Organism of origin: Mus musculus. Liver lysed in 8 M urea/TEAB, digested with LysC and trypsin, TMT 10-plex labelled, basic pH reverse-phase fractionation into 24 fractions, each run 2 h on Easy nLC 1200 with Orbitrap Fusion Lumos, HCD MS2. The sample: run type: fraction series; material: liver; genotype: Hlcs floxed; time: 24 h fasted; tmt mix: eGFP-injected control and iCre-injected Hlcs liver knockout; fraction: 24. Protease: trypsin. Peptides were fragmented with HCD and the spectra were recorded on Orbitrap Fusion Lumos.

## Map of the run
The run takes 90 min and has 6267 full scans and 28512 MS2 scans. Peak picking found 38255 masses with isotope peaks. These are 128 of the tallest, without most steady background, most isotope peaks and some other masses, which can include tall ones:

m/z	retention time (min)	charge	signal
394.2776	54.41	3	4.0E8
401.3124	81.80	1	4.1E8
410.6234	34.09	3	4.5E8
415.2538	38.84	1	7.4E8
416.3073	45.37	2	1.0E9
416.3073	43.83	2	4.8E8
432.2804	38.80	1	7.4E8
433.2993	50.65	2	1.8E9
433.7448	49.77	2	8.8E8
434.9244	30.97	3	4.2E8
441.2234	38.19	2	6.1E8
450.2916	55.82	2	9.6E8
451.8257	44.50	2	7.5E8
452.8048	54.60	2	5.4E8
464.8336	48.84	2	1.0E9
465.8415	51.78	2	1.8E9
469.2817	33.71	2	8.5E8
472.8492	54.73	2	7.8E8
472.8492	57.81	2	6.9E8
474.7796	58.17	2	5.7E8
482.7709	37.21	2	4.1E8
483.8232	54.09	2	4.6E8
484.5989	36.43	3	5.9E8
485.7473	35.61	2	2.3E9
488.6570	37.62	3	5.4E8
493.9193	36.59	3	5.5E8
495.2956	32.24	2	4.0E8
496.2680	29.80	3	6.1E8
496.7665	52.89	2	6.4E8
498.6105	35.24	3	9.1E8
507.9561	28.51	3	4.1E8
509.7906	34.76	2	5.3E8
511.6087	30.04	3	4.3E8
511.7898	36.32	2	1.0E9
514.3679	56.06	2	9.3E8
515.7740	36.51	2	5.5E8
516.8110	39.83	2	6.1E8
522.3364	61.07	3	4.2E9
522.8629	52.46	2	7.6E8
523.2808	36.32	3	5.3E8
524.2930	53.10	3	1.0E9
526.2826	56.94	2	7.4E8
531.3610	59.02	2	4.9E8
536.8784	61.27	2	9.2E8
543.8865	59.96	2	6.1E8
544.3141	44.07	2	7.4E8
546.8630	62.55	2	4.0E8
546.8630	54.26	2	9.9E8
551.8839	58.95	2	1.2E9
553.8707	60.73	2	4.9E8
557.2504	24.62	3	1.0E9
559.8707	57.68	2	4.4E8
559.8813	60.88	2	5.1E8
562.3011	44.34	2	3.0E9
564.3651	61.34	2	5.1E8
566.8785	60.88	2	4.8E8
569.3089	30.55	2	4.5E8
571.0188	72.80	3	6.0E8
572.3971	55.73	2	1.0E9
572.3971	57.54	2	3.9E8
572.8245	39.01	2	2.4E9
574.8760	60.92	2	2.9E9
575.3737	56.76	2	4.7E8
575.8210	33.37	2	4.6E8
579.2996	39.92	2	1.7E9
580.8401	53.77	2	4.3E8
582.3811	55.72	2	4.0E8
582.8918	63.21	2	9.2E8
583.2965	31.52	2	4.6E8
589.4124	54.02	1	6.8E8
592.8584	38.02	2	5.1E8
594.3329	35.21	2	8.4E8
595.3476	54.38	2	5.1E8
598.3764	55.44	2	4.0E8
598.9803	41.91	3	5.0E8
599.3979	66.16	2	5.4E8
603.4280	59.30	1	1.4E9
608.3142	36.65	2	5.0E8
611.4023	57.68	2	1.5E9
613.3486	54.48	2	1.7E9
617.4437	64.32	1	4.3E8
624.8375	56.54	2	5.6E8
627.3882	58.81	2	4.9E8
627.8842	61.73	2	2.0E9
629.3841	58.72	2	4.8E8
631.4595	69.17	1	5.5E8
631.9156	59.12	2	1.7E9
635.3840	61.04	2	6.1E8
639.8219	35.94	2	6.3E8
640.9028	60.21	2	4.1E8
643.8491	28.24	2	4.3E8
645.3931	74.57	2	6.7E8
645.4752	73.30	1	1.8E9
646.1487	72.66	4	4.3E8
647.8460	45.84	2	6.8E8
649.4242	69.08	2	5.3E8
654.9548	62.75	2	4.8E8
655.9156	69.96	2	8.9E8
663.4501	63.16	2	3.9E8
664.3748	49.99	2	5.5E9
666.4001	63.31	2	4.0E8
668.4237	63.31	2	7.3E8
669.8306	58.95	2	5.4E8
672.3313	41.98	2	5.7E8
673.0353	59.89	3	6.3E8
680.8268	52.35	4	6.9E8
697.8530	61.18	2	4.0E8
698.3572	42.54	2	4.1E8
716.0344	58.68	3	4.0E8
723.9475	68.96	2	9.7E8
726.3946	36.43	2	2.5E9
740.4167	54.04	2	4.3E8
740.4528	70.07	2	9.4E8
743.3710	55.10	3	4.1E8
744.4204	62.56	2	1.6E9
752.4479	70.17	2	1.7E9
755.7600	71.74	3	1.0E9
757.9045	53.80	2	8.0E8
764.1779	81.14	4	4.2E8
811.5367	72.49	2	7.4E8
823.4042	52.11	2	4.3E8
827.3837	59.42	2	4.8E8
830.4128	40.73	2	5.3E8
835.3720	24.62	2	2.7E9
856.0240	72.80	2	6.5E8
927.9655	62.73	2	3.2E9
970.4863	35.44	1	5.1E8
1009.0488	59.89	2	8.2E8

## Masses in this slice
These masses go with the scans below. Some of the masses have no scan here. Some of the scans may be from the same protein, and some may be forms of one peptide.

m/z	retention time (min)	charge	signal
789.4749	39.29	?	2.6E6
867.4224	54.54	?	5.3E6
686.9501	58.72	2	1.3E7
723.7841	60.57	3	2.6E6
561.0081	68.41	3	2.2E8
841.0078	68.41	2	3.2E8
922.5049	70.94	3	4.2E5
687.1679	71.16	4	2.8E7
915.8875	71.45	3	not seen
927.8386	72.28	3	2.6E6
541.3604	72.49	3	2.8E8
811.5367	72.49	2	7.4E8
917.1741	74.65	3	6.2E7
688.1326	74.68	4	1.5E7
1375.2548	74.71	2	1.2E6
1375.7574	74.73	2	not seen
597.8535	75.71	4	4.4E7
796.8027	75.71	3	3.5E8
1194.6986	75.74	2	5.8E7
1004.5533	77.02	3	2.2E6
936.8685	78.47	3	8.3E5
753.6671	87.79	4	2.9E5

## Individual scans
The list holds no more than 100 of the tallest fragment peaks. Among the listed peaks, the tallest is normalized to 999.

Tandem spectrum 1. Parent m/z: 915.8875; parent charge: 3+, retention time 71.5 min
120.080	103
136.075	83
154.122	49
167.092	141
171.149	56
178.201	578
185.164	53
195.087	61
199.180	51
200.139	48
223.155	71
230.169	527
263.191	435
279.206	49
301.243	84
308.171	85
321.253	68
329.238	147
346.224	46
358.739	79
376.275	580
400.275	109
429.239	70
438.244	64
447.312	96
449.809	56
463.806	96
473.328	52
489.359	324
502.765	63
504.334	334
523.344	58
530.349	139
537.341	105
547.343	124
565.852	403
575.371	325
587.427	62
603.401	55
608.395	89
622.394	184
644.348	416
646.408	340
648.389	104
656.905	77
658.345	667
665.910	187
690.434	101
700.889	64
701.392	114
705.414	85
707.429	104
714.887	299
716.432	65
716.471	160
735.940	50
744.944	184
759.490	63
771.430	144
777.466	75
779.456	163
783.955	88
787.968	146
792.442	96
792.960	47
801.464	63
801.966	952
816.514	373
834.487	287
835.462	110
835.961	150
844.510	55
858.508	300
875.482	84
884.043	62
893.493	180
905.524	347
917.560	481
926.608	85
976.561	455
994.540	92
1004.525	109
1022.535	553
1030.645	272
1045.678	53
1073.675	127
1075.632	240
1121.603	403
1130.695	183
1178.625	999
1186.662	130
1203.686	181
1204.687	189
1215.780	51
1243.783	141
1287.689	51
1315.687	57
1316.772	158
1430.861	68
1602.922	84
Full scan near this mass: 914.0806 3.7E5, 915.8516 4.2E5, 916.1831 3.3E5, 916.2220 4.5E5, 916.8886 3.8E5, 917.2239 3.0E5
Proposed peptide: (tmt)-K(tmt)EPLFGISTGNIITGLAAGAK(tmt) (99%)
From: Carbamoyl-phosphate synthase [ammonia], mitochondrial (Cps1, Q8C196)
Peak identities: 120.08 (imm. F), 230.17 (cleaved tag), 358.74 (b_2++), 376.28 (y_1), 447.31 (y_2), 463.81 (b_4++), 504.33 (y_3), 537.34 (b_5++), 565.85 (b_6++), 575.37 (y_4), 587.43 (b_1), 622.39 (b_7++), 646.41 (y_5), 656.91 (b_8-H2O++), 665.91 (b_8++), 707.43 (b_9-H2O++), 716.43 (b_9++), 716.47 (b_2), 735.94 (b_10-H2O++), 744.94 (b_10++), 759.49 (y_6), 792.96 (b_11-H2O++), 801.97 (b_11++), 816.51 (y_7), 858.51 (b_12++), 917.56 (y_8), 926.61 (b_4), 1030.65 (y_9), 1045.68 (a_5), 1073.68 (b_5), 1130.70 (b_6), 1215.78 (a_7), 1243.78 (b_7), 1602.92 (b_11)
Apparently also in the isolation window: (tmt)-VAFTGSTEVGHLIQVAAGSSNLK(tmt) [z=3] - 400.28 (b_2), 489.36 (y_2), 547.34 (b_3), 603.40 (y_3), 648.39 (b_4), 690.43 (y_4), 705.41 (b_5), 777.47 (y_5), 792.44 (b_6), 834.49 (y_6), 893.49 (b_7), 905.52 (y_7), 976.56 (y_8), 1022.54 (b_8), 1075.63 (y_9), 1121.60 (b_9), 1178.63 (b_10), 1203.69 (y_10), 1315.69 (b_11), 1316.77 (y_11)

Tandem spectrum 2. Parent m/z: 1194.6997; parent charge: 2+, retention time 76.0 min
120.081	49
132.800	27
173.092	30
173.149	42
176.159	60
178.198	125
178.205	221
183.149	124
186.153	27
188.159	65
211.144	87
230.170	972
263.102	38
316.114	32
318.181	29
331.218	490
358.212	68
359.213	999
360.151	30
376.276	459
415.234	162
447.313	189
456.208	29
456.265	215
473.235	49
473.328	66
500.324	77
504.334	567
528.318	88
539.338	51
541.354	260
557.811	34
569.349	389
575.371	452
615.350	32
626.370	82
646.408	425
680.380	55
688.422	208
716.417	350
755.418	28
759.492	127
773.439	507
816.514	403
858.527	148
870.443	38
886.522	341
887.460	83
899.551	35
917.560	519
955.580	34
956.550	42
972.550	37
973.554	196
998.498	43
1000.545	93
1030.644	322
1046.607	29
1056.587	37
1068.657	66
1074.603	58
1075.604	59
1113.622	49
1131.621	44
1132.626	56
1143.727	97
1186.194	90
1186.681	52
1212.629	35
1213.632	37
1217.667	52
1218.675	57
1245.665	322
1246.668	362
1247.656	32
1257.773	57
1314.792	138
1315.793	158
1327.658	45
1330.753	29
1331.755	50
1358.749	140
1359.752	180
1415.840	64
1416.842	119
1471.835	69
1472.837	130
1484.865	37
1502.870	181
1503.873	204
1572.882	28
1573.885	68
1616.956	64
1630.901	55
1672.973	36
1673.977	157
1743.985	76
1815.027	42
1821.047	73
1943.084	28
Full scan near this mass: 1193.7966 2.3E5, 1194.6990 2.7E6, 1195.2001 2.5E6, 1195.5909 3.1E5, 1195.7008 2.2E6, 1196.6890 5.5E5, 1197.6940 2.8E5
Against scan 1, the neutral mass is about 357.26 Da lighter. Shared peaks include scan 1's y_2, y_3, y_4, y_5, y_6, y_7, y_8 and y_9. Moved by the same mass: that scan's b_2 to 359.21 (b_1 here), b_4 to 569.35 (b_3 here), b_5 to 716.42 (b_4 here), b_6 to 773.44 (b_5 here), b_7 to 886.52 (b_6 here).
Proposed peptide: (tmt)-EPLFGISTGNIITGLAAGAK(tmt) (99%)
From: Carbamoyl-phosphate synthase [ammonia], mitochondrial (Cps1, Q8C196)
Peak identities: 120.08 (imm. F), 183.15 (int PL-CO), 211.14 (int PL), 230.17 (cleaved tag), 318.18 (int LFG), 331.22 (a_1), 358.21 (int PLF), 359.21 (b_1), 360.15 (int STGN), 376.28 (y_1), 415.23 (int PLFG), 447.31 (y_2), 456.27 (b_2), 504.33 (y_3), 528.32 (int PLFGI), 541.35 (a_3), 569.35 (b_3), 575.37 (y_4), 615.35 (int PLFGIS), 646.41 (y_5), 688.42 (a_4), 716.42 (b_4), 759.49 (y_6), 773.44 (b_5), 816.51 (y_7), 858.53 (a_6), 886.52 (b_6), 899.55 (y_8-H2O), 917.56 (y_8), 973.55 (b_7), 1030.64 (y_9), 1046.61 (a_8), 1056.59 (b_8-H2O), 1074.60 (b_8), 1075.60 (b_8 isotope), 1113.62 (b_9-H2O), 1131.62 (b_9), 1132.63 (b_9 isotope), 1143.73 (y_10), 1186.19 (precursor-NH3++), 1217.67 (a_10), 1218.68 (a_10 isotope), 1245.67 (b_10), 1246.67 (b_10 isotope), 1257.77 (y_11), 1314.79 (y_12), 1315.79 (y_12 isotope), 1330.75 (a_11), 1358.75 (b_11), 1359.75 (b_11 isotope), 1415.84 (y_13), 1471.84 (b_12), 1484.87 (y_14-H2O), 1502.87 (y_14), 1503.87 (y_14 isotope), 1572.88 (b_13), 1672.97 (y_16)

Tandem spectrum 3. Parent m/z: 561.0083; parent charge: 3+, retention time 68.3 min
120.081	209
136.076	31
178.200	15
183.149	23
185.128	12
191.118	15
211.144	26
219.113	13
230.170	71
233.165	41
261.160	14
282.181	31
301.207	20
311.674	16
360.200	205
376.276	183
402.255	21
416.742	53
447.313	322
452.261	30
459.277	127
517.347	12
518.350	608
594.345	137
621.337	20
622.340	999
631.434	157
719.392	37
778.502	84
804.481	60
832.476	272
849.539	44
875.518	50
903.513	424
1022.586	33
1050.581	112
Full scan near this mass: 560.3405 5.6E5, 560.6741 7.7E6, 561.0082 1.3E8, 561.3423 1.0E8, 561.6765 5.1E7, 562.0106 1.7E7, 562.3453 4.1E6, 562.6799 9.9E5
Proposed peptide: (tmt)-ATGYPLAFIAAK(tmt) (99%)
From: Carbamoyl-phosphate synthase [ammonia], mitochondrial (Cps1, Q8C196)
Peak identities: 120.08 (imm. F), 136.08 (imm. Y), 183.15 (int PL-CO), 185.13 (int LA), 191.12 (int AF-CO), 211.14 (int PL), 219.11 (int AF), 230.17 (cleaved tag), 233.17 (int FI-CO), 261.16 (int FI), 282.18 (int PLA), 301.21 (b_1), 376.28 (y_1), 402.26 (b_2), 447.31 (y_2), 459.28 (b_3), 518.35 (y_3), 594.35 (a_4), 622.34 (b_4), 631.43 (y_4), 719.39 (b_5), 778.50 (y_5), 804.48 (a_6), 832.48 (b_6), 849.54 (y_6), 875.52 (a_7), 903.51 (b_7), 1022.59 (a_8), 1050.58 (b_8)

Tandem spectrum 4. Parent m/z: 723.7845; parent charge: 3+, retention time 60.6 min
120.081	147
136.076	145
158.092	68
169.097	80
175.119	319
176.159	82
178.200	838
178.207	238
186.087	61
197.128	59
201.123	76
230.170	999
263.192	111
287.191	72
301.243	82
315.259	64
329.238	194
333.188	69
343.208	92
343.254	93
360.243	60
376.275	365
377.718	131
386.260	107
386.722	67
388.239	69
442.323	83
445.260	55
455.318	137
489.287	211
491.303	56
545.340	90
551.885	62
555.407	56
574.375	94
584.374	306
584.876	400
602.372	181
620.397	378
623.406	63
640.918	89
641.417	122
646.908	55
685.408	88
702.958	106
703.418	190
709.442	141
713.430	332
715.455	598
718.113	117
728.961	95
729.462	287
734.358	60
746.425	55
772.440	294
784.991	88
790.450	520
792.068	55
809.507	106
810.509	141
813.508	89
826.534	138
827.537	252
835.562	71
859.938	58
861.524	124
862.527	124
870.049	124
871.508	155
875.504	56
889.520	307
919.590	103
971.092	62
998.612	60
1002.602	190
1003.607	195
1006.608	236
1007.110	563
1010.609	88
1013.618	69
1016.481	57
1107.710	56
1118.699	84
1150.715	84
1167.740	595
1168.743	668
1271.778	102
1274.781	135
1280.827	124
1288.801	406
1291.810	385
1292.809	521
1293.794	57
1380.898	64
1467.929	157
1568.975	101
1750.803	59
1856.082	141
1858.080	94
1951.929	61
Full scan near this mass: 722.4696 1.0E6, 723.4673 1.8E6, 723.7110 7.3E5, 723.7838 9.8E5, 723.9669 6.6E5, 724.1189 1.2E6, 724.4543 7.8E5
Proposed peptide: (tmt)-GTTITSVLPK(tmt)PALVASR (99%)
From: Carbamoyl-phosphate synthase [ammonia], mitochondrial (Cps1, Q8C196)
Peak identities: 158.09 (y_1-NH3), 175.12 (y_1), 230.17 (cleaved tag), 287.19 (b_1), 333.19 (y_3), 360.24 (a_2), 388.24 (b_2), 489.29 (b_3), 545.34 (y_5), 574.38 (a_4), 584.37 (y_9++), 584.88 (y_9++ isotope), 602.37 (b_4), 623.41 (int PK(tmt)PA), 640.92 (y_10++), 641.42 (y_10++ isotope), 685.41 (b_5-H2O), 703.42 (b_5), 713.43 (y_7), 718.11 (precursor-NH3+++), 728.96 (b_10++), 772.44 (b_6-H2O), 790.45 (b_6), 835.56 (int PK(tmt)PALV), 861.52 (a_7), 862.53 (a_7 isotope), 871.51 (b_7-H2O), 889.52 (b_7), 1002.60 (b_8), 1003.61 (b_8 isotope), 1150.72 (y_9-NH3), 1167.74 (y_9), 1168.74 (y_9 isotope), 1280.83 (y_10)

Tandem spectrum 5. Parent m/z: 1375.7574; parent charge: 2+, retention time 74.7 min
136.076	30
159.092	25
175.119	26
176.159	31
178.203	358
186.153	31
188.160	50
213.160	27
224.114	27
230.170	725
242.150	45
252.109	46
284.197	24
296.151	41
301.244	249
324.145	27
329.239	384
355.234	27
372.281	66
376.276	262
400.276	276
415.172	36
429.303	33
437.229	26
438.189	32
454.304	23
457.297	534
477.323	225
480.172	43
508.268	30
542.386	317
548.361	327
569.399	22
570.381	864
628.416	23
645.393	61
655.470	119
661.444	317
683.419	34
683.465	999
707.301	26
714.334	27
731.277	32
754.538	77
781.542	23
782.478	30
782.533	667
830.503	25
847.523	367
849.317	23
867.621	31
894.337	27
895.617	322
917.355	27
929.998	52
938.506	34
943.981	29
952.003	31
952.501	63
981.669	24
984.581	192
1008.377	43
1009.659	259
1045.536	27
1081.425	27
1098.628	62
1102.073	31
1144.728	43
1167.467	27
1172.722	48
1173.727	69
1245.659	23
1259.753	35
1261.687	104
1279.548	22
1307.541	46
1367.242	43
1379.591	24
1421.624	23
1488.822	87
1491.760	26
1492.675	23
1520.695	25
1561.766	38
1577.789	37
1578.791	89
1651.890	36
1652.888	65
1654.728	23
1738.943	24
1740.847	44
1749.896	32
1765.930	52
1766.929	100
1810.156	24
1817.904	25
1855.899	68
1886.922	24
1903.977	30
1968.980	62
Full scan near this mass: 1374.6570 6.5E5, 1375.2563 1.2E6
Proposed peptide: (tmt)-VAGLLVLNYSNDYNHWLATK(tmt) isolated at M+1 (95%)
From: Carbamoyl-phosphate synthase [ammonia], mitochondrial (Cps1, Q8C196)
Peak identities: 136.08 (imm. Y), 159.09 (imm. W), 213.16 (int LV), 224.11 (int NH-CO), 230.17 (cleaved tag), 242.15 (int AGL), 252.11 (int NH), 284.20 (int GLL), 296.15 (int HW-CO), 301.24 (a_1), 324.15 (int HW), 329.24 (b_1), 355.23 (int AGLL), 372.28 (a_2), 376.28 (y_1), 400.28 (b_2), 415.17 (int YNH), 429.30 (a_3), 437.23 (int HWL), 438.19 (int NHW), 457.30 (b_3), 477.32 (y_2), 480.17 (int YSND), 508.27 (int HWLA), 542.39 (a_4), 548.36 (y_3), 570.38 (b_4), 655.47 (a_5), 661.44 (y_4), 683.47 (b_5), 754.54 (a_6), 782.53 (b_6), 830.50 (y_5-NH3), 847.52 (y_5), 867.62 (a_7), 895.62 (b_7), 952.00 (b_15++), 952.50 (b_15++ isotope), 981.67 (a_8), 984.58 (y_6), 1009.66 (b_8), 1098.63 (y_7), 1144.73 (a_9), 1172.72 (b_9), 1173.73 (b_9 isotope), 1259.75 (b_10), 1261.69 (y_8), 1488.82 (b_12), 1577.79 (y_11), 1578.79 (y_11 isotope), 1651.89 (b_13), 1652.89 (b_13 isotope), 1740.85 (y_12), 1765.93 (b_14), 1766.93 (b_14 isotope)

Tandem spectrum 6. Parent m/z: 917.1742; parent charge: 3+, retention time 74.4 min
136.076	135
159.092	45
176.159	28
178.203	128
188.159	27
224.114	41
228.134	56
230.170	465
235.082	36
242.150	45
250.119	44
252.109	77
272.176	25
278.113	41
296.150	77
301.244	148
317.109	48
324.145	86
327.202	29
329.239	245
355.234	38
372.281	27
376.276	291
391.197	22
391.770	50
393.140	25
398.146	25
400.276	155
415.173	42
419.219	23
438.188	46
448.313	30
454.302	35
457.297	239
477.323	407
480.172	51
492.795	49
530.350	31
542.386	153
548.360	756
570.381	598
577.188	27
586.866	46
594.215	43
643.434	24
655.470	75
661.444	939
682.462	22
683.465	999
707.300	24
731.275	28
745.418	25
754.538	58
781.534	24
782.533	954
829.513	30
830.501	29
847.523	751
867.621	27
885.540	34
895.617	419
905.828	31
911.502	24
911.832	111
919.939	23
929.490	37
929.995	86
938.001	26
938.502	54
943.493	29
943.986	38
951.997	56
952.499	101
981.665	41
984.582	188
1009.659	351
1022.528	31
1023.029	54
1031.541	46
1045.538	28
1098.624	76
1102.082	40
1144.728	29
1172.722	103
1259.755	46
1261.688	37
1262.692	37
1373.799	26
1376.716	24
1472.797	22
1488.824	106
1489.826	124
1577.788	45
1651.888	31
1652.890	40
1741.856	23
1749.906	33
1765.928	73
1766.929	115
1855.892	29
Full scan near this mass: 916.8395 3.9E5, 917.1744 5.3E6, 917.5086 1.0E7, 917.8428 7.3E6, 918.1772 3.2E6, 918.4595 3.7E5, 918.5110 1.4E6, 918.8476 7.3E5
Proposed peptide: (tmt)-VAGLLVLNYSNDYNHWLATK(tmt) (99%)
From: Carbamoyl-phosphate synthase [ammonia], mitochondrial (Cps1, Q8C196)
Peak identities: 136.08 (imm. Y), 159.09 (imm. W), 224.11 (int NH-CO), 228.13 (int LN), 230.17 (cleaved tag), 242.15 (int AGL), 250.12 (int NY-CO), 252.11 (int NH), 278.11 (int NY), 296.15 (int HW-CO), 301.24 (a_1), 317.11 (int SND), 324.15 (int HW), 327.20 (int VLN), 329.24 (b_1), 355.23 (int AGLL), 372.28 (a_2), 376.28 (y_1), 391.20 (int LNY), 393.14 (int NDY), 400.28 (b_2), 415.17 (int YNH), 438.19 (int NHW), 457.30 (b_3), 477.32 (y_2), 480.17 (int YSND), 492.80 (y_6++), 530.35 (y_3-H2O), 542.39 (a_4), 548.36 (y_3), 570.38 (b_4), 643.43 (y_4-H2O), 655.47 (a_5), 661.44 (y_4), 683.47 (b_5), 754.54 (a_6), 782.53 (b_6), 829.51 (y_5-H2O), 830.50 (y_5-NH3), 847.52 (y_5), 867.62 (a_7), 895.62 (b_7), 911.50 (precursor-NH3+++), 943.49 (b_15-NH3++), 943.99 (b_15-NH3++ isotope), 952.00 (b_15++), 952.50 (b_15++ isotope), 981.67 (a_8), 984.58 (y_6), 1009.66 (b_8), 1098.62 (y_7), 1144.73 (a_9), 1172.72 (b_9), 1259.76 (b_10), 1261.69 (y_8), 1262.69 (y_8 isotope), 1373.80 (b_11), 1376.72 (y_9), 1488.82 (b_12), 1489.83 (b_12 isotope), 1577.79 (y_11), 1651.89 (b_13), 1652.89 (b_13 isotope), 1765.93 (b_14), 1766.93 (b_14 isotope)

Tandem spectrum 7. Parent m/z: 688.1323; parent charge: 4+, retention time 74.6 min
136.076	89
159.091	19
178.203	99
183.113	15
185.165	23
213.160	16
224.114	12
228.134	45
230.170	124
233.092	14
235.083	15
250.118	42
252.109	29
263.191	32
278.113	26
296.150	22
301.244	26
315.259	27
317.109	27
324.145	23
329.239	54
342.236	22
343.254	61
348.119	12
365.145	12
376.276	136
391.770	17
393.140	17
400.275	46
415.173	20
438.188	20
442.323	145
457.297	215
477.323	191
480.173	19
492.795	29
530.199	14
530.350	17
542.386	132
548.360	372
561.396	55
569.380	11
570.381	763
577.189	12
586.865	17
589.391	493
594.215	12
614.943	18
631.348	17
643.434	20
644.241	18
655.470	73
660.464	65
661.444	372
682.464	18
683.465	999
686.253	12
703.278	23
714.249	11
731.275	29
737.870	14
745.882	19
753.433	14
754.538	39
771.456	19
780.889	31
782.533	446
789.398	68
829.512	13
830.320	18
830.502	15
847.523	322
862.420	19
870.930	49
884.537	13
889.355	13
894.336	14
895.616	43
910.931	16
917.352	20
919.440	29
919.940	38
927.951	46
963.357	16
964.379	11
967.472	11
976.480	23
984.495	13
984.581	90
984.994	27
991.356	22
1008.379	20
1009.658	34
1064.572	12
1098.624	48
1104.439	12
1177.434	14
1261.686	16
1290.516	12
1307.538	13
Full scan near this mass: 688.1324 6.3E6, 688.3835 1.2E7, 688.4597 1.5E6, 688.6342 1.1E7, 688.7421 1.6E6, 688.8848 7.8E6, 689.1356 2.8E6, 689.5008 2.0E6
The same neutral mass as scan 6, at another charge and at about the same time. The peaks in common include scan 6's y_2, y_3, y_4, y_5, y_6, y_6++, y_7 and y_8.
Proposed peptide: (tmt)-VAGLLVLNYSNDYNHWLATK(tmt) (99%)
From: Carbamoyl-phosphate synthase [ammonia], mitochondrial (Cps1, Q8C196)
Peak identities: 136.08 (imm. Y), 159.09 (imm. W), 185.17 (int LV-CO), 213.16 (int LV), 224.11 (int NH-CO), 228.13 (int LN), 230.17 (cleaved tag), 250.12 (int NY-CO), 252.11 (int NH), 278.11 (int NY), 296.15 (int HW-CO), 301.24 (a_1), 317.11 (int SND), 324.15 (int HW), 329.24 (b_1), 365.15 (int NYS), 376.28 (y_1), 393.14 (int NDY), 400.28 (b_2), 415.17 (int YNH), 438.19 (int NHW), 457.30 (b_3), 477.32 (y_2), 480.17 (int YSND), 492.80 (y_6++), 530.20 (int DYNH), 530.35 (y_3-H2O), 542.39 (a_4), 548.36 (y_3), 570.38 (b_4), 631.35 (y_8++), 643.43 (y_4-H2O), 655.47 (a_5), 661.44 (y_4), 683.47 (b_5), 745.88 (y_10++), 754.54 (a_6), 780.89 (y_11-NH3++), 782.53 (b_6), 789.40 (y_11++), 829.51 (y_5-H2O), 830.50 (y_5-NH3), 847.52 (y_5), 862.42 (y_12-NH3++), 870.93 (y_12++), 895.62 (b_7), 919.44 (y_13-NH3++), 919.94 (y_13-NH3++ isotope), 927.95 (y_13++), 984.50 (y_14++), 984.58 (y_6), 984.99 (y_14++ isotope), 1009.66 (b_8), 1098.62 (y_7), 1261.69 (y_8)

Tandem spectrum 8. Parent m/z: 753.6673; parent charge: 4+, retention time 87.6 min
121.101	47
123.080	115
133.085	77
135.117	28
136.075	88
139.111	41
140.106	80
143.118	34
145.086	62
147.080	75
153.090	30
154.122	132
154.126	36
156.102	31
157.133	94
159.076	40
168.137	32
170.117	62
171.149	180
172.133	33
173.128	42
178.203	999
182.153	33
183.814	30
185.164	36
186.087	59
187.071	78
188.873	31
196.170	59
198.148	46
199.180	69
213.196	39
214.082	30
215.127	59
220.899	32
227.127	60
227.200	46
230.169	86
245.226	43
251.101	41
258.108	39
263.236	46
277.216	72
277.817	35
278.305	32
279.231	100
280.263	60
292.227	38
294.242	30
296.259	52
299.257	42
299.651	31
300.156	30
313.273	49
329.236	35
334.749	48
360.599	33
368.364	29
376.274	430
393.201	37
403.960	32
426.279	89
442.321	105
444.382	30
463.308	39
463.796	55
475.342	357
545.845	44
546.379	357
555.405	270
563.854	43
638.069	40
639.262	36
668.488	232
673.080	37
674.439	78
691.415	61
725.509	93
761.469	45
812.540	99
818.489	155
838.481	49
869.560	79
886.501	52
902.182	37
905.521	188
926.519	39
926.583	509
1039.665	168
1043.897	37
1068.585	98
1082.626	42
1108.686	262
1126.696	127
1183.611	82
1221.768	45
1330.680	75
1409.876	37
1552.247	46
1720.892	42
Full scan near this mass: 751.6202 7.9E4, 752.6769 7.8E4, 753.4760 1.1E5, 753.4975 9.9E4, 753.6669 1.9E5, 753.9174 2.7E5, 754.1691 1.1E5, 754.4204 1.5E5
Proposed peptide: (tmt)-VLILGSGGLSIGQAGEFDYSGSQAVK(tmt) (99%)
From: Carbamoyl-phosphate synthase [ammonia], mitochondrial (Cps1, Q8C196)
Peak identities: 136.08 (imm. Y), 159.08 (int GE-CO), 186.09 (int GQ), 187.07 (int GE), 230.17 (cleaved tag), 251.10 (int YS), 258.11 (int AGE), 329.24 (b_1), 376.27 (y_1), 442.32 (b_2), 475.34 (y_2), 546.38 (y_3), 555.41 (b_3), 668.49 (b_4), 674.44 (y_4), 725.51 (b_5), 761.47 (y_5), 812.54 (b_6), 818.49 (y_6), 869.56 (b_7), 905.52 (y_7), 926.58 (b_8), 1039.67 (b_9), 1068.59 (y_8), 1108.69 (b_10-H2O), 1126.70 (b_10), 1183.61 (y_9), 1221.77 (b_11-H2O), 1330.68 (y_10)

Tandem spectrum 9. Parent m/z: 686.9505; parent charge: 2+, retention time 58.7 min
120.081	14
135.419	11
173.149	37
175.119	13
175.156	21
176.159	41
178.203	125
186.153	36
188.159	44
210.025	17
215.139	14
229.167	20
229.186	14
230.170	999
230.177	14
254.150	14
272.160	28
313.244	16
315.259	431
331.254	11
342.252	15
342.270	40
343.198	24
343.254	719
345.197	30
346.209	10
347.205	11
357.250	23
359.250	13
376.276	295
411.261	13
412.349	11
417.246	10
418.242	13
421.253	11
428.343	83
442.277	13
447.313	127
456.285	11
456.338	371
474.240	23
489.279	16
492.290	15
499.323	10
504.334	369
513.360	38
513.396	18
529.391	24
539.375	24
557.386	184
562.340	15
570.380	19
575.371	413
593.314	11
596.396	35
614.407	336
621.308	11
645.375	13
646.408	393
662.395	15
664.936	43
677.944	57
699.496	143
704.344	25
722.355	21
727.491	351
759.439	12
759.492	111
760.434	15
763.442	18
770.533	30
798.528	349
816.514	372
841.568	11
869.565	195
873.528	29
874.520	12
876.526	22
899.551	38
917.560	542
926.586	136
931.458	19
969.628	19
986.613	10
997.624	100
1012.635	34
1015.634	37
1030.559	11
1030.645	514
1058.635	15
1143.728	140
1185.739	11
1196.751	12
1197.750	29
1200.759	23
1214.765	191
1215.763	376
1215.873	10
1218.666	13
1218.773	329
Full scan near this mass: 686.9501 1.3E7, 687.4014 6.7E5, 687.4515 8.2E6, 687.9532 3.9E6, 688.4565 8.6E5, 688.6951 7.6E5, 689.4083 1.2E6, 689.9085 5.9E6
Compared with scan 2, this peptide measures about 1015.50 Da lighter. Recurring here: that scan's y_2, y_3, y_4, y_5, y_6, y_7, y_8 and y_9. Moved by the same mass: scan 2's b_11 to 343.25 (b_1 here), b_12 to 456.34 (b_2 here), b_13 to 557.39 (b_3 here).
Proposed peptide: (tmt)-IITGLAAGAK(tmt) (99%)
From: Carbamoyl-phosphate synthase [ammonia], mitochondrial (Cps1, Q8C196)
Peak identities: 215.14 (int IT), 230.17 (cleaved tag), 254.15 (int ITG-H2O), 272.16 (int ITG), 315.26 (a_1), 343.20 (int TGLA), 343.25 (b_1), 359.25 (y_1-NH3), 376.28 (y_1), 428.34 (a_2), 447.31 (y_2), 456.34 (b_2), 504.33 (y_3), 529.39 (a_3), 539.38 (b_3-H2O), 557.39 (b_3), 575.37 (y_4), 596.40 (b_4-H2O), 614.41 (b_4), 646.41 (y_5), 677.94 (precursor-H2O++), 699.50 (a_5), 727.49 (b_5), 759.49 (y_6), 770.53 (a_6), 798.53 (b_6), 816.51 (y_7), 841.57 (a_7), 869.57 (b_7), 899.55 (y_8-H2O), 917.56 (y_8), 926.59 (b_8), 969.63 (a_9), 997.62 (b_9), 1012.64 (y_9-H2O), 1030.65 (y_9)

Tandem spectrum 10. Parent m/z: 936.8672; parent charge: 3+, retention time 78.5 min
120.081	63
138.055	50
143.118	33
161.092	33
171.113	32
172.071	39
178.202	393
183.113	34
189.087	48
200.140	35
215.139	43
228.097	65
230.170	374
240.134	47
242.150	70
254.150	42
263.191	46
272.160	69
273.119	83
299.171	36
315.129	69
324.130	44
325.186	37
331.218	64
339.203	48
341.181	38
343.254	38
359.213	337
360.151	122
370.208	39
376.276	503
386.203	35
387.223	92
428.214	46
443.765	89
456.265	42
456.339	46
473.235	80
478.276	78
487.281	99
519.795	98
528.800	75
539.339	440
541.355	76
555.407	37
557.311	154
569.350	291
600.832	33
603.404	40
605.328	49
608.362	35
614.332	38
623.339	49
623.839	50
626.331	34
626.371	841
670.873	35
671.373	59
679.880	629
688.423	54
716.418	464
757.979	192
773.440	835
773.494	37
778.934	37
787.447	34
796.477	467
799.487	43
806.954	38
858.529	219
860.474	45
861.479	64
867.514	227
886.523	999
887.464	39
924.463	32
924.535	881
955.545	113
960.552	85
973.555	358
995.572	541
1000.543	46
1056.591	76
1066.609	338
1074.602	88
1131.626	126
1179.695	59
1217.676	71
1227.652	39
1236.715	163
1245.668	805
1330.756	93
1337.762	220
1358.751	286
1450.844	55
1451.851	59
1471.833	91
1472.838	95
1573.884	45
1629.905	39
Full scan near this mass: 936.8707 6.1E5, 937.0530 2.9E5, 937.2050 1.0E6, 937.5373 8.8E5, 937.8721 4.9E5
Against scan 2, the neutral mass is about 420.19 Da heavier. Shared peaks include that scan's b_6, b_7, b_8, b_9, b_10, b_11, b_12 and y_1. Shifted by that mass: that scan's y_2 to 867.51 (y_5 here), y_3 to 924.54 (y_6 here), y_4 to 995.57 (y_7 here), y_5 to 1066.61 (y_8 here), y_6 to 1179.70 (y_9 here).
Proposed peptide: (tmt)-EPLFGISTGNIITGLAAGAK(ac)SYK(tmt) (90%)
From: Carbamoyl-phosphate synthase [ammonia], mitochondrial (Cps1, Q8C196)
Peak identities: 120.08 (imm. F), 143.12 (imm. K(ac)), 161.09 (int ST-CO), 171.11 (int GI), 172.07 (int GN), 189.09 (int ST), 215.14 (int IT), 230.17 (cleaved tag), 242.15 (int AK(ac)), 254.15 (int ITG-H2O), 272.16 (int ITG), 273.12 (int TGN), 299.17 (int GAK(ac)), 331.22 (a_1), 359.21 (b_1), 360.15 (int STGN), 370.21 (int AGAK(ac)), 376.28 (y_1), 386.20 (int TGNI), 456.27 (b_2), 539.34 (y_2), 541.36 (a_3), 569.35 (b_3), 608.36 (y_3-H2O), 626.37 (y_3), 688.42 (a_4), 716.42 (b_4), 773.44 (b_5), 796.48 (y_4), 858.53 (a_6), 867.51 (y_5), 886.52 (b_6), 924.54 (y_6), 955.55 (b_7-H2O), 973.56 (b_7), 995.57 (y_7), 1056.59 (b_8-H2O), 1066.61 (y_8), 1074.60 (b_8), 1131.63 (b_9), 1179.70 (y_9), 1217.68 (a_10), 1227.65 (b_10-H2O), 1236.72 (y_10), 1245.67 (b_10), 1330.76 (a_11), 1337.76 (y_11), 1358.75 (b_11), 1450.84 (y_12), 1451.85 (y_12 isotope), 1471.83 (b_12), 1472.84 (b_12 isotope), 1629.91 (b_14)

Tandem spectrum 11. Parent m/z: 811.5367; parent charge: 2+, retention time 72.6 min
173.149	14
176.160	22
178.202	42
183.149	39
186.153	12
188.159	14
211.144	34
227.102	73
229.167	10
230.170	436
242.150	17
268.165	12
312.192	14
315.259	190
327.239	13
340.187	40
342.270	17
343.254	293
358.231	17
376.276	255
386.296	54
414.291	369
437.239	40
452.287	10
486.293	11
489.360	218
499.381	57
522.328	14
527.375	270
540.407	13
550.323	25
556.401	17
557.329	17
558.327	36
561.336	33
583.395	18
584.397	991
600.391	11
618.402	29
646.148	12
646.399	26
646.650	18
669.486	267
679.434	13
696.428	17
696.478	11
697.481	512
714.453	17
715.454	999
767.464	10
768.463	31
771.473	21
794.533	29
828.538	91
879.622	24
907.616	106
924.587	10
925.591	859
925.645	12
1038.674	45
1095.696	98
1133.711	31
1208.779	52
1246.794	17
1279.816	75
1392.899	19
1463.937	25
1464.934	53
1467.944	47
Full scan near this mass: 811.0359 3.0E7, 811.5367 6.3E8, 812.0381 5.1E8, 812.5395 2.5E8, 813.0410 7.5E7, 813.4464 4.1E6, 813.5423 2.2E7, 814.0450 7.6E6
Proposed peptide: (tmt)-IALGIPLPEIK(tmt) (99%)
From: Carbamoyl-phosphate synthase [ammonia], mitochondrial (Cps1, Q8C196)
Peak identities: 183.15 (int IP-CO), 211.14 (int IP), 227.10 (int PE), 230.17 (cleaved tag), 242.15 (int ALG), 268.17 (int GIP), 315.26 (a_1), 340.19 (int LPE), 343.25 (b_1), 376.28 (y_1), 386.30 (a_2), 414.29 (b_2), 437.24 (int PLPE), 489.36 (y_2), 499.38 (a_3), 527.38 (b_3), 550.32 (int PLPEI), 556.40 (a_4), 584.40 (b_4), 600.39 (y_3-H2O), 618.40 (y_3), 669.49 (a_5), 697.48 (b_5), 715.45 (y_4), 794.53 (b_6), 828.54 (y_5), 879.62 (a_7), 907.62 (b_7), 925.59 (y_6), 1038.67 (y_7), 1095.70 (y_8), 1133.71 (b_9), 1208.78 (y_9), 1246.79 (b_10), 1279.82 (y_10)

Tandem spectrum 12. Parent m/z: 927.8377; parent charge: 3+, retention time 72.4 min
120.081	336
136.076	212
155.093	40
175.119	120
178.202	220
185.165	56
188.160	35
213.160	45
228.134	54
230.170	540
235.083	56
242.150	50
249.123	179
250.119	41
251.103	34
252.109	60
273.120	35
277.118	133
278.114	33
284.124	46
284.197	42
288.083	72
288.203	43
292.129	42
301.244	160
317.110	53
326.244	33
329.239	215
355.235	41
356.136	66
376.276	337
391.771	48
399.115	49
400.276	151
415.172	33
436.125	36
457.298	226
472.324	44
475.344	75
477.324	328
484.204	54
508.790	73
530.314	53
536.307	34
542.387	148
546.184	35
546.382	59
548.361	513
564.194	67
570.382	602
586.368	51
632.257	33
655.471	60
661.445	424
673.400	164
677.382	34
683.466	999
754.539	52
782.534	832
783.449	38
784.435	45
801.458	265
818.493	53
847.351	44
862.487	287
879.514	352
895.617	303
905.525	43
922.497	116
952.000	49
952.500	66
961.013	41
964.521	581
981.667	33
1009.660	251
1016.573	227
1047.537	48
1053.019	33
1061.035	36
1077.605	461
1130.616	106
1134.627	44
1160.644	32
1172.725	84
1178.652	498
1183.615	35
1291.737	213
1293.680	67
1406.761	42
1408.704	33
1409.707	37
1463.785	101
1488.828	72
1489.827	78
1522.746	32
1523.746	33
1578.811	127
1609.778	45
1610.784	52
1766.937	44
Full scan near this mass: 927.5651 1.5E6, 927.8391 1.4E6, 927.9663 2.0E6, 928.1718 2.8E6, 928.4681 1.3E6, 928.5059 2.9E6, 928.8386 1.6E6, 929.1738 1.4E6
Against scan 6, the neutral mass is about 31.99 Da heavier. The peaks in common include scan 6's b_8, b_9, b_12, b_15++, y_1, y_2, y_3 and y_4. Shifted by that mass, divided by the ion's charge: that scan's y_5 to 879.51, y_6 to 1016.57, y_6++ to 508.79, y_7 to 1130.62, y_8 to 1293.68.
Proposed peptide: (tmt)-VAGLLVLNYSNDYNHW(diox)LATK(tmt) (90%)
From: Carbamoyl-phosphate synthase [ammonia], mitochondrial (Cps1, Q8C196)
Peak identities: 136.08 (imm. Y), 185.17 (int LV-CO), 213.16 (int LV), 228.13 (int LN), 230.17 (cleaved tag), 242.15 (int AGL), 250.12 (int NY-CO), 251.10 (int YS), 252.11 (int NH), 278.11 (int NY), 284.20 (int GLL), 301.24 (a_1), 317.11 (int SND), 326.24 (int LLV), 329.24 (b_1), 355.24 (int AGLL), 356.14 (int HW(diox)), 376.28 (y_1), 400.28 (b_2), 415.17 (int YNH), 457.30 (b_3), 477.32 (y_2), 508.79 (y_6++), 542.39 (a_4), 548.36 (y_3), 570.38 (b_4), 655.47 (a_5), 661.45 (y_4), 683.47 (b_5), 754.54 (a_6), 782.53 (b_6), 862.49 (y_5-NH3), 879.51 (y_5), 895.62 (b_7), 952.00 (b_15++), 952.50 (b_15++ isotope), 981.67 (a_8), 1009.66 (b_8), 1016.57 (y_6), 1061.04 (b_16++), 1130.62 (y_7), 1172.73 (b_9), 1293.68 (y_8), 1408.70 (y_9), 1409.71 (y_9 isotope), 1488.83 (b_12), 1489.83 (b_12 isotope), 1522.75 (y_10), 1523.75 (y_10 isotope), 1609.78 (y_11), 1610.78 (y_11 isotope)

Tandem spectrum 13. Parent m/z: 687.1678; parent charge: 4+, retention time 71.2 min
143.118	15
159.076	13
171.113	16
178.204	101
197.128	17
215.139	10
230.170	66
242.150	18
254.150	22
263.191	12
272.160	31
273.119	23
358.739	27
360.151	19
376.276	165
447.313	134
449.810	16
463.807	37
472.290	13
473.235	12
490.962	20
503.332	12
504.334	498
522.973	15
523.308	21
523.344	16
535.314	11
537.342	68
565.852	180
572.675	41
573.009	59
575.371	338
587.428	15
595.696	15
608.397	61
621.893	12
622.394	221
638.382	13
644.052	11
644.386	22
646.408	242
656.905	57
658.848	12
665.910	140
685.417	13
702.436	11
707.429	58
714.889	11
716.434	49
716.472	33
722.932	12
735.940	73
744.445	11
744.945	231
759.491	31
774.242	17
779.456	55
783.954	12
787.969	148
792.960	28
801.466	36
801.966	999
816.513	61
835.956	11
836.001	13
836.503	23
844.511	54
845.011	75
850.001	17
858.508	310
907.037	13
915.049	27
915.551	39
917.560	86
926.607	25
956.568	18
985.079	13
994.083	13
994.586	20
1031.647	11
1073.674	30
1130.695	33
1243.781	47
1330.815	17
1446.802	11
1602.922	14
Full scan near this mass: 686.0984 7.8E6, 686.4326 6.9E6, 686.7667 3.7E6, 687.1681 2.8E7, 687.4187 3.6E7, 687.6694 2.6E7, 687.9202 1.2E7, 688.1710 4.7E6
The same neutral mass as scan 1, at another charge and at about the same time. Shared peaks include that scan's y_1, y_2, y_3, y_4, y_5, y_6, y_7 and y_8.
Proposed peptide: (tmt)-K(tmt)EPLFGISTGNIITGLAAGAK(tmt) (99%)
From: Carbamoyl-phosphate synthase [ammonia], mitochondrial (Cps1, Q8C196)
Peak identities: 143.12 (int GI-CO), 159.08 (int TG), 171.11 (int GI), 197.13 (int IT-H2O), 215.14 (int IT), 230.17 (cleaved tag), 242.15 (int GLA), 254.15 (int ITG-H2O), 272.16 (int ITG), 273.12 (int TGN), 358.74 (b_2++), 360.15 (int STGN), 376.28 (y_1), 447.31 (y_2), 463.81 (b_4++), 504.33 (y_3), 537.34 (b_5++), 565.85 (b_6++), 575.37 (y_4), 587.43 (b_1), 622.39 (b_7++), 646.41 (y_5), 656.91 (b_8-H2O++), 665.91 (b_8++), 707.43 (b_9-H2O++), 716.43 (b_9++), 716.47 (b_2), 735.94 (b_10-H2O++), 744.95 (b_10++), 759.49 (y_6), 792.96 (b_11-H2O++), 801.97 (b_11++), 816.51 (y_7), 850.00 (b_12-NH3++), 858.51 (b_12++), 915.05 (b_13++), 915.55 (b_13++ isotope), 917.56 (y_8), 926.61 (b_4), 956.57 (b_14-H2O++), 985.08 (b_15-H2O++), 994.08 (b_15++), 994.59 (b_15++ isotope), 1073.67 (b_5), 1130.70 (b_6), 1243.78 (b_7), 1330.82 (b_8), 1602.92 (b_11)

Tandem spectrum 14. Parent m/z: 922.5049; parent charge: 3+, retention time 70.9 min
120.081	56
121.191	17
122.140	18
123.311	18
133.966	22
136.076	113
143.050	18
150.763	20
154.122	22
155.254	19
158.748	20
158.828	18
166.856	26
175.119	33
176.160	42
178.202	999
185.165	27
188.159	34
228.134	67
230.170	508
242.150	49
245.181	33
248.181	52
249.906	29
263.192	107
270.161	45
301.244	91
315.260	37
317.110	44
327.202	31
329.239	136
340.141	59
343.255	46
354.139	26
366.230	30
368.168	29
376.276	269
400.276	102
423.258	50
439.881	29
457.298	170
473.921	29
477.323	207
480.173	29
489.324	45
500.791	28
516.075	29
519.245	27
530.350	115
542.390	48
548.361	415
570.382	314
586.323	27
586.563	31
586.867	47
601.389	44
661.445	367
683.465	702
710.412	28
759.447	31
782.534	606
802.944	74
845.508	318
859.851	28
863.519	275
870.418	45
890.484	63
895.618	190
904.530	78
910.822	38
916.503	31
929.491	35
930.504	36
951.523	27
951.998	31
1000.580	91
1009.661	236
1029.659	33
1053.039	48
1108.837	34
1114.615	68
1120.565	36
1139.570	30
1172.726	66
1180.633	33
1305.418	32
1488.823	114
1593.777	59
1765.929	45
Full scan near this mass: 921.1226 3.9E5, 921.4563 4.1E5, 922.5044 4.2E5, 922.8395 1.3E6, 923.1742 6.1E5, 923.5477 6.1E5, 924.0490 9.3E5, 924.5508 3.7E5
Compared with scan 6, this peptide measures about 15.99 Da heavier. Shared peaks include that scan's b_9, b_12, b_14, b_15++, y_1, y_2, y_3 and y_4. Moved by the same mass, divided by the ion's charge: scan 6's y_5 to 863.52, y_6 to 1000.58, y_6++ to 500.79, y_7 to 1114.62, y_11 to 1593.78.
Proposed peptide: (tmt)-VAGLLVLNYSNDYNHW(ox)LATK(tmt) (90%)
From: Carbamoyl-phosphate synthase [ammonia], mitochondrial (Cps1, Q8C196)
Peak identities: 136.08 (imm. Y), 228.13 (int LN), 230.17 (cleaved tag), 242.15 (int AGL), 301.24 (a_1), 317.11 (int SND), 327.20 (int VLN), 329.24 (b_1), 340.14 (int HW(ox)), 376.28 (y_1), 400.28 (b_2), 423.26 (y_5-H2O++), 457.30 (b_3), 477.32 (y_2), 480.17 (int YSND), 500.79 (y_6++), 530.35 (y_3-H2O), 542.39 (a_4), 548.36 (y_3), 570.38 (b_4), 661.45 (y_4), 683.47 (b_5), 782.53 (b_6), 845.51 (y_5-H2O), 863.52 (y_5), 870.42 (y_12-NH3++), 895.62 (b_7), 916.50 (precursor-H2O+++), 952.00 (b_15++), 1000.58 (y_6), 1009.66 (b_8), 1053.04 (b_16++), 1114.62 (y_7), 1172.73 (b_9), 1488.82 (b_12), 1593.78 (y_11), 1765.93 (b_14)

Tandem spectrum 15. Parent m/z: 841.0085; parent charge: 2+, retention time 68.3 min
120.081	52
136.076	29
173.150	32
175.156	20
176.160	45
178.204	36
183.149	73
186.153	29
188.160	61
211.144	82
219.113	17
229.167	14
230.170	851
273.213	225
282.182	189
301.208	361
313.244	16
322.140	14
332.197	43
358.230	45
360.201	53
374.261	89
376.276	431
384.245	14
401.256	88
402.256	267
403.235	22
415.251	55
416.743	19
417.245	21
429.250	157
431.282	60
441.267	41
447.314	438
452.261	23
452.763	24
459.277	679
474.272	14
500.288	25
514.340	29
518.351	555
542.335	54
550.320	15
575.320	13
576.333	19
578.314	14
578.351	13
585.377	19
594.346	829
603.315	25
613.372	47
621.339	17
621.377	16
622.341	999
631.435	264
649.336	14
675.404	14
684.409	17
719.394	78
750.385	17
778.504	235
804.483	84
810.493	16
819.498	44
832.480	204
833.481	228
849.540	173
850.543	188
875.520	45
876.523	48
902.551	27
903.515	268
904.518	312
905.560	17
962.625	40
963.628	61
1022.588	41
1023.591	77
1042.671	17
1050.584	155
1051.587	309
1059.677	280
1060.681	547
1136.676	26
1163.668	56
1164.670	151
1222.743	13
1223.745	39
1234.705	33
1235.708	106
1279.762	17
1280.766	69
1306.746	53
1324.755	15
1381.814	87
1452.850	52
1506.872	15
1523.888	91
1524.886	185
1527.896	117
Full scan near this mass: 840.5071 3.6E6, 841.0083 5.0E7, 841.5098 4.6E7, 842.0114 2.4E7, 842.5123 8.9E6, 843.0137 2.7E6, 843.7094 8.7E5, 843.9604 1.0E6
The same neutral mass as scan 3, in a different charge state and at about the same time. Recurring here: that scan's b_7, b_8, y_1, y_2, y_3, y_4, y_5 and y_6.
Proposed peptide: (tmt)-ATGYPLAFIAAK(tmt) (99%)
From: Carbamoyl-phosphate synthase [ammonia], mitochondrial (Cps1, Q8C196)
Peak identities: 120.08 (imm. F), 136.08 (imm. Y), 183.15 (int PL-CO), 211.14 (int PL), 219.11 (int AF), 230.17 (cleaved tag), 273.21 (a_1), 282.18 (int PLA), 301.21 (b_1), 322.14 (int TGY), 332.20 (int LAF), 374.26 (a_2), 376.28 (y_1), 384.25 (b_2-H2O), 402.26 (b_2), 403.24 (int AFIA), 429.25 (int PLAF), 431.28 (a_3), 441.27 (b_3-H2O), 447.31 (y_2), 459.28 (b_3), 518.35 (y_3), 542.34 (int PLAFI), 594.35 (a_4), 613.37 (int PLAFIA), 622.34 (b_4), 631.44 (y_4), 719.39 (b_5), 778.50 (y_5), 804.48 (a_6), 832.48 (b_6), 849.54 (y_6), 850.54 (y_6 isotope), 875.52 (a_7), 876.52 (a_7 isotope), 903.52 (b_7), 962.63 (y_7), 1022.59 (a_8), 1050.58 (b_8), 1059.68 (y_8), 1163.67 (b_9), 1222.74 (y_9), 1234.71 (b_10), 1279.76 (y_10)

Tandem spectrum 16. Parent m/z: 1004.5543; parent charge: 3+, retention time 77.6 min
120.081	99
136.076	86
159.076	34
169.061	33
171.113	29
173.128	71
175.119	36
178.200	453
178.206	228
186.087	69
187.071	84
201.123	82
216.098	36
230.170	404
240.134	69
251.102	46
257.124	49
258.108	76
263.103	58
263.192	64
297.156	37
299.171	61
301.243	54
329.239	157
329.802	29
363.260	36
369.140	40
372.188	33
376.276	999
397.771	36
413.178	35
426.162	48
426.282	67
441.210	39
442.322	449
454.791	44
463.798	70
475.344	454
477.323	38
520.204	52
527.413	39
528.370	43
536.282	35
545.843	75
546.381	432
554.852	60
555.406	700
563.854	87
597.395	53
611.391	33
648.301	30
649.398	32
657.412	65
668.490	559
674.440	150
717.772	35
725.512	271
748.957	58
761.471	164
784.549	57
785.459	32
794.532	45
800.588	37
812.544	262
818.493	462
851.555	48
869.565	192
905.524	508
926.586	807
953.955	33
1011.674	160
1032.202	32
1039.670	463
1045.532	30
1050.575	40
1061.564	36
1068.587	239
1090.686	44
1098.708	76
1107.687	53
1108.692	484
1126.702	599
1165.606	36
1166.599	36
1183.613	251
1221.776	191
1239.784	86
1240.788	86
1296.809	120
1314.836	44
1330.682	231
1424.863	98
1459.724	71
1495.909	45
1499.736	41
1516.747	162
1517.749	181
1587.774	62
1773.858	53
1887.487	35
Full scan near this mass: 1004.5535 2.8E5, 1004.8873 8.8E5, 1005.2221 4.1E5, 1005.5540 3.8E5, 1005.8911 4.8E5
Same neutral mass as scan 8, in a different charge state, but 10 min earlier. Shared peaks include that scan's y_3, y_4, y_5, y_6, y_7, y_8, y_9 and y_10.
Proposed peptide: (tmt)-VLILGSGGLSIGQAGEFDYSGSQAVK(tmt) (99%)
From: Carbamoyl-phosphate synthase [ammonia], mitochondrial (Cps1, Q8C196)
Peak identities: 120.08 (imm. F), 136.08 (imm. Y), 159.08 (int GE-CO), 169.06 (int GE-H2O), 171.11 (int LG), 173.13 (int LS-CO), 186.09 (int GQ), 187.07 (int GE), 201.12 (int LS), 216.10 (int SQ), 230.17 (cleaved tag), 251.10 (int YS), 257.12 (int GQA), 258.11 (int AGE), 263.10 (int FD), 299.17 (int IGQ), 301.24 (a_1), 329.24 (b_1), 376.28 (y_1), 442.32 (b_2), 475.34 (y_2), 527.41 (a_3), 528.37 (y_3-H2O), 546.38 (y_3), 555.41 (b_3), 657.41 (y_4-NH3), 668.49 (b_4), 674.44 (y_4), 725.51 (b_5), 761.47 (y_5), 784.55 (a_6), 794.53 (b_6-H2O), 812.54 (b_6), 818.49 (y_6), 851.56 (b_7-H2O), 869.57 (b_7), 905.52 (y_7), 926.59 (b_8), 1011.67 (a_9), 1039.67 (b_9), 1050.58 (y_8-H2O), 1068.59 (y_8), 1098.71 (a_10), 1108.69 (b_10-H2O), 1126.70 (b_10), 1165.61 (y_9-H2O), 1166.60 (y_9-NH3), 1183.61 (y_9), 1221.78 (b_11-H2O), 1239.78 (b_11), 1240.79 (b_11 isotope), 1296.81 (b_12), 1330.68 (y_10), 1424.86 (b_13), 1459.72 (y_11), 1495.91 (b_14), 1516.75 (y_12), 1517.75 (y_12 isotope), 1587.77 (y_13)

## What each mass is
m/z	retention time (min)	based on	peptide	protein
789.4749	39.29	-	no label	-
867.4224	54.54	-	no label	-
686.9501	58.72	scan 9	(tmt)-IITGLAAGAK(tmt)	Cps1
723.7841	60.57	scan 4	(tmt)-GTTITSVLPK(tmt)PALVASR	Cps1
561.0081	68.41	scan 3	(tmt)-ATGYPLAFIAAK(tmt)	Cps1
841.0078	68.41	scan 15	(tmt)-ATGYPLAFIAAK(tmt)	Cps1
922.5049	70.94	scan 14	(tmt)-VAGLLVLNYSNDYNHW(ox)LATK(tmt)	Cps1
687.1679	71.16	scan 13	(tmt)-K(tmt)EPLFGISTGNIITGLAAGAK(tmt)	Cps1
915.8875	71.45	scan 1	(tmt)-K(tmt)EPLFGISTGNIITGLAAGAK(tmt)	Cps1
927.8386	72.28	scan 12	(tmt)-VAGLLVLNYSNDYNHW(diox)LATK(tmt)	Cps1
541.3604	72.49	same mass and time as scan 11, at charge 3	(tmt)-IALGIPLPEIK(tmt)	Cps1
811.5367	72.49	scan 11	(tmt)-IALGIPLPEIK(tmt)	Cps1
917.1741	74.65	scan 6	(tmt)-VAGLLVLNYSNDYNHWLATK(tmt)	Cps1
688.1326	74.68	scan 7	(tmt)-VAGLLVLNYSNDYNHWLATK(tmt)	Cps1
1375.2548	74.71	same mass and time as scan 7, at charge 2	(tmt)-VAGLLVLNYSNDYNHWLATK(tmt)	Cps1
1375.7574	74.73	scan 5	(tmt)-VAGLLVLNYSNDYNHWLATK(tmt) isolated at M+1	Cps1
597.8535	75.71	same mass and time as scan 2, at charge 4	(tmt)-EPLFGISTGNIITGLAAGAK(tmt)	Cps1
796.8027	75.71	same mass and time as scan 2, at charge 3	(tmt)-EPLFGISTGNIITGLAAGAK(tmt)	Cps1
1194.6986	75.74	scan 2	(tmt)-EPLFGISTGNIITGLAAGAK(tmt)	Cps1
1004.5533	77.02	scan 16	(tmt)-VLILGSGGLSIGQAGEFDYSGSQAVK(tmt)	Cps1
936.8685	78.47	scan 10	(tmt)-EPLFGISTGNIITGLAAGAK(ac)SYK(tmt)	Cps1
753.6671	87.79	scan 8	(tmt)-VLILGSGGLSIGQAGEFDYSGSQAVK(tmt)	Cps1

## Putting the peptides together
- Scans 1, 2, 3, 4, 5, 6, 7, 8, 9, 10, 11, 12, 13, 14, 15 and 16: 9 peptides of Carbamoyl-phosphate synthase [ammonia], mitochondrial (Cps1, Q8C196). These scans cover residues 128-147, 287-310, 403-419, 425-450 and 729-751 of its 1500 residues.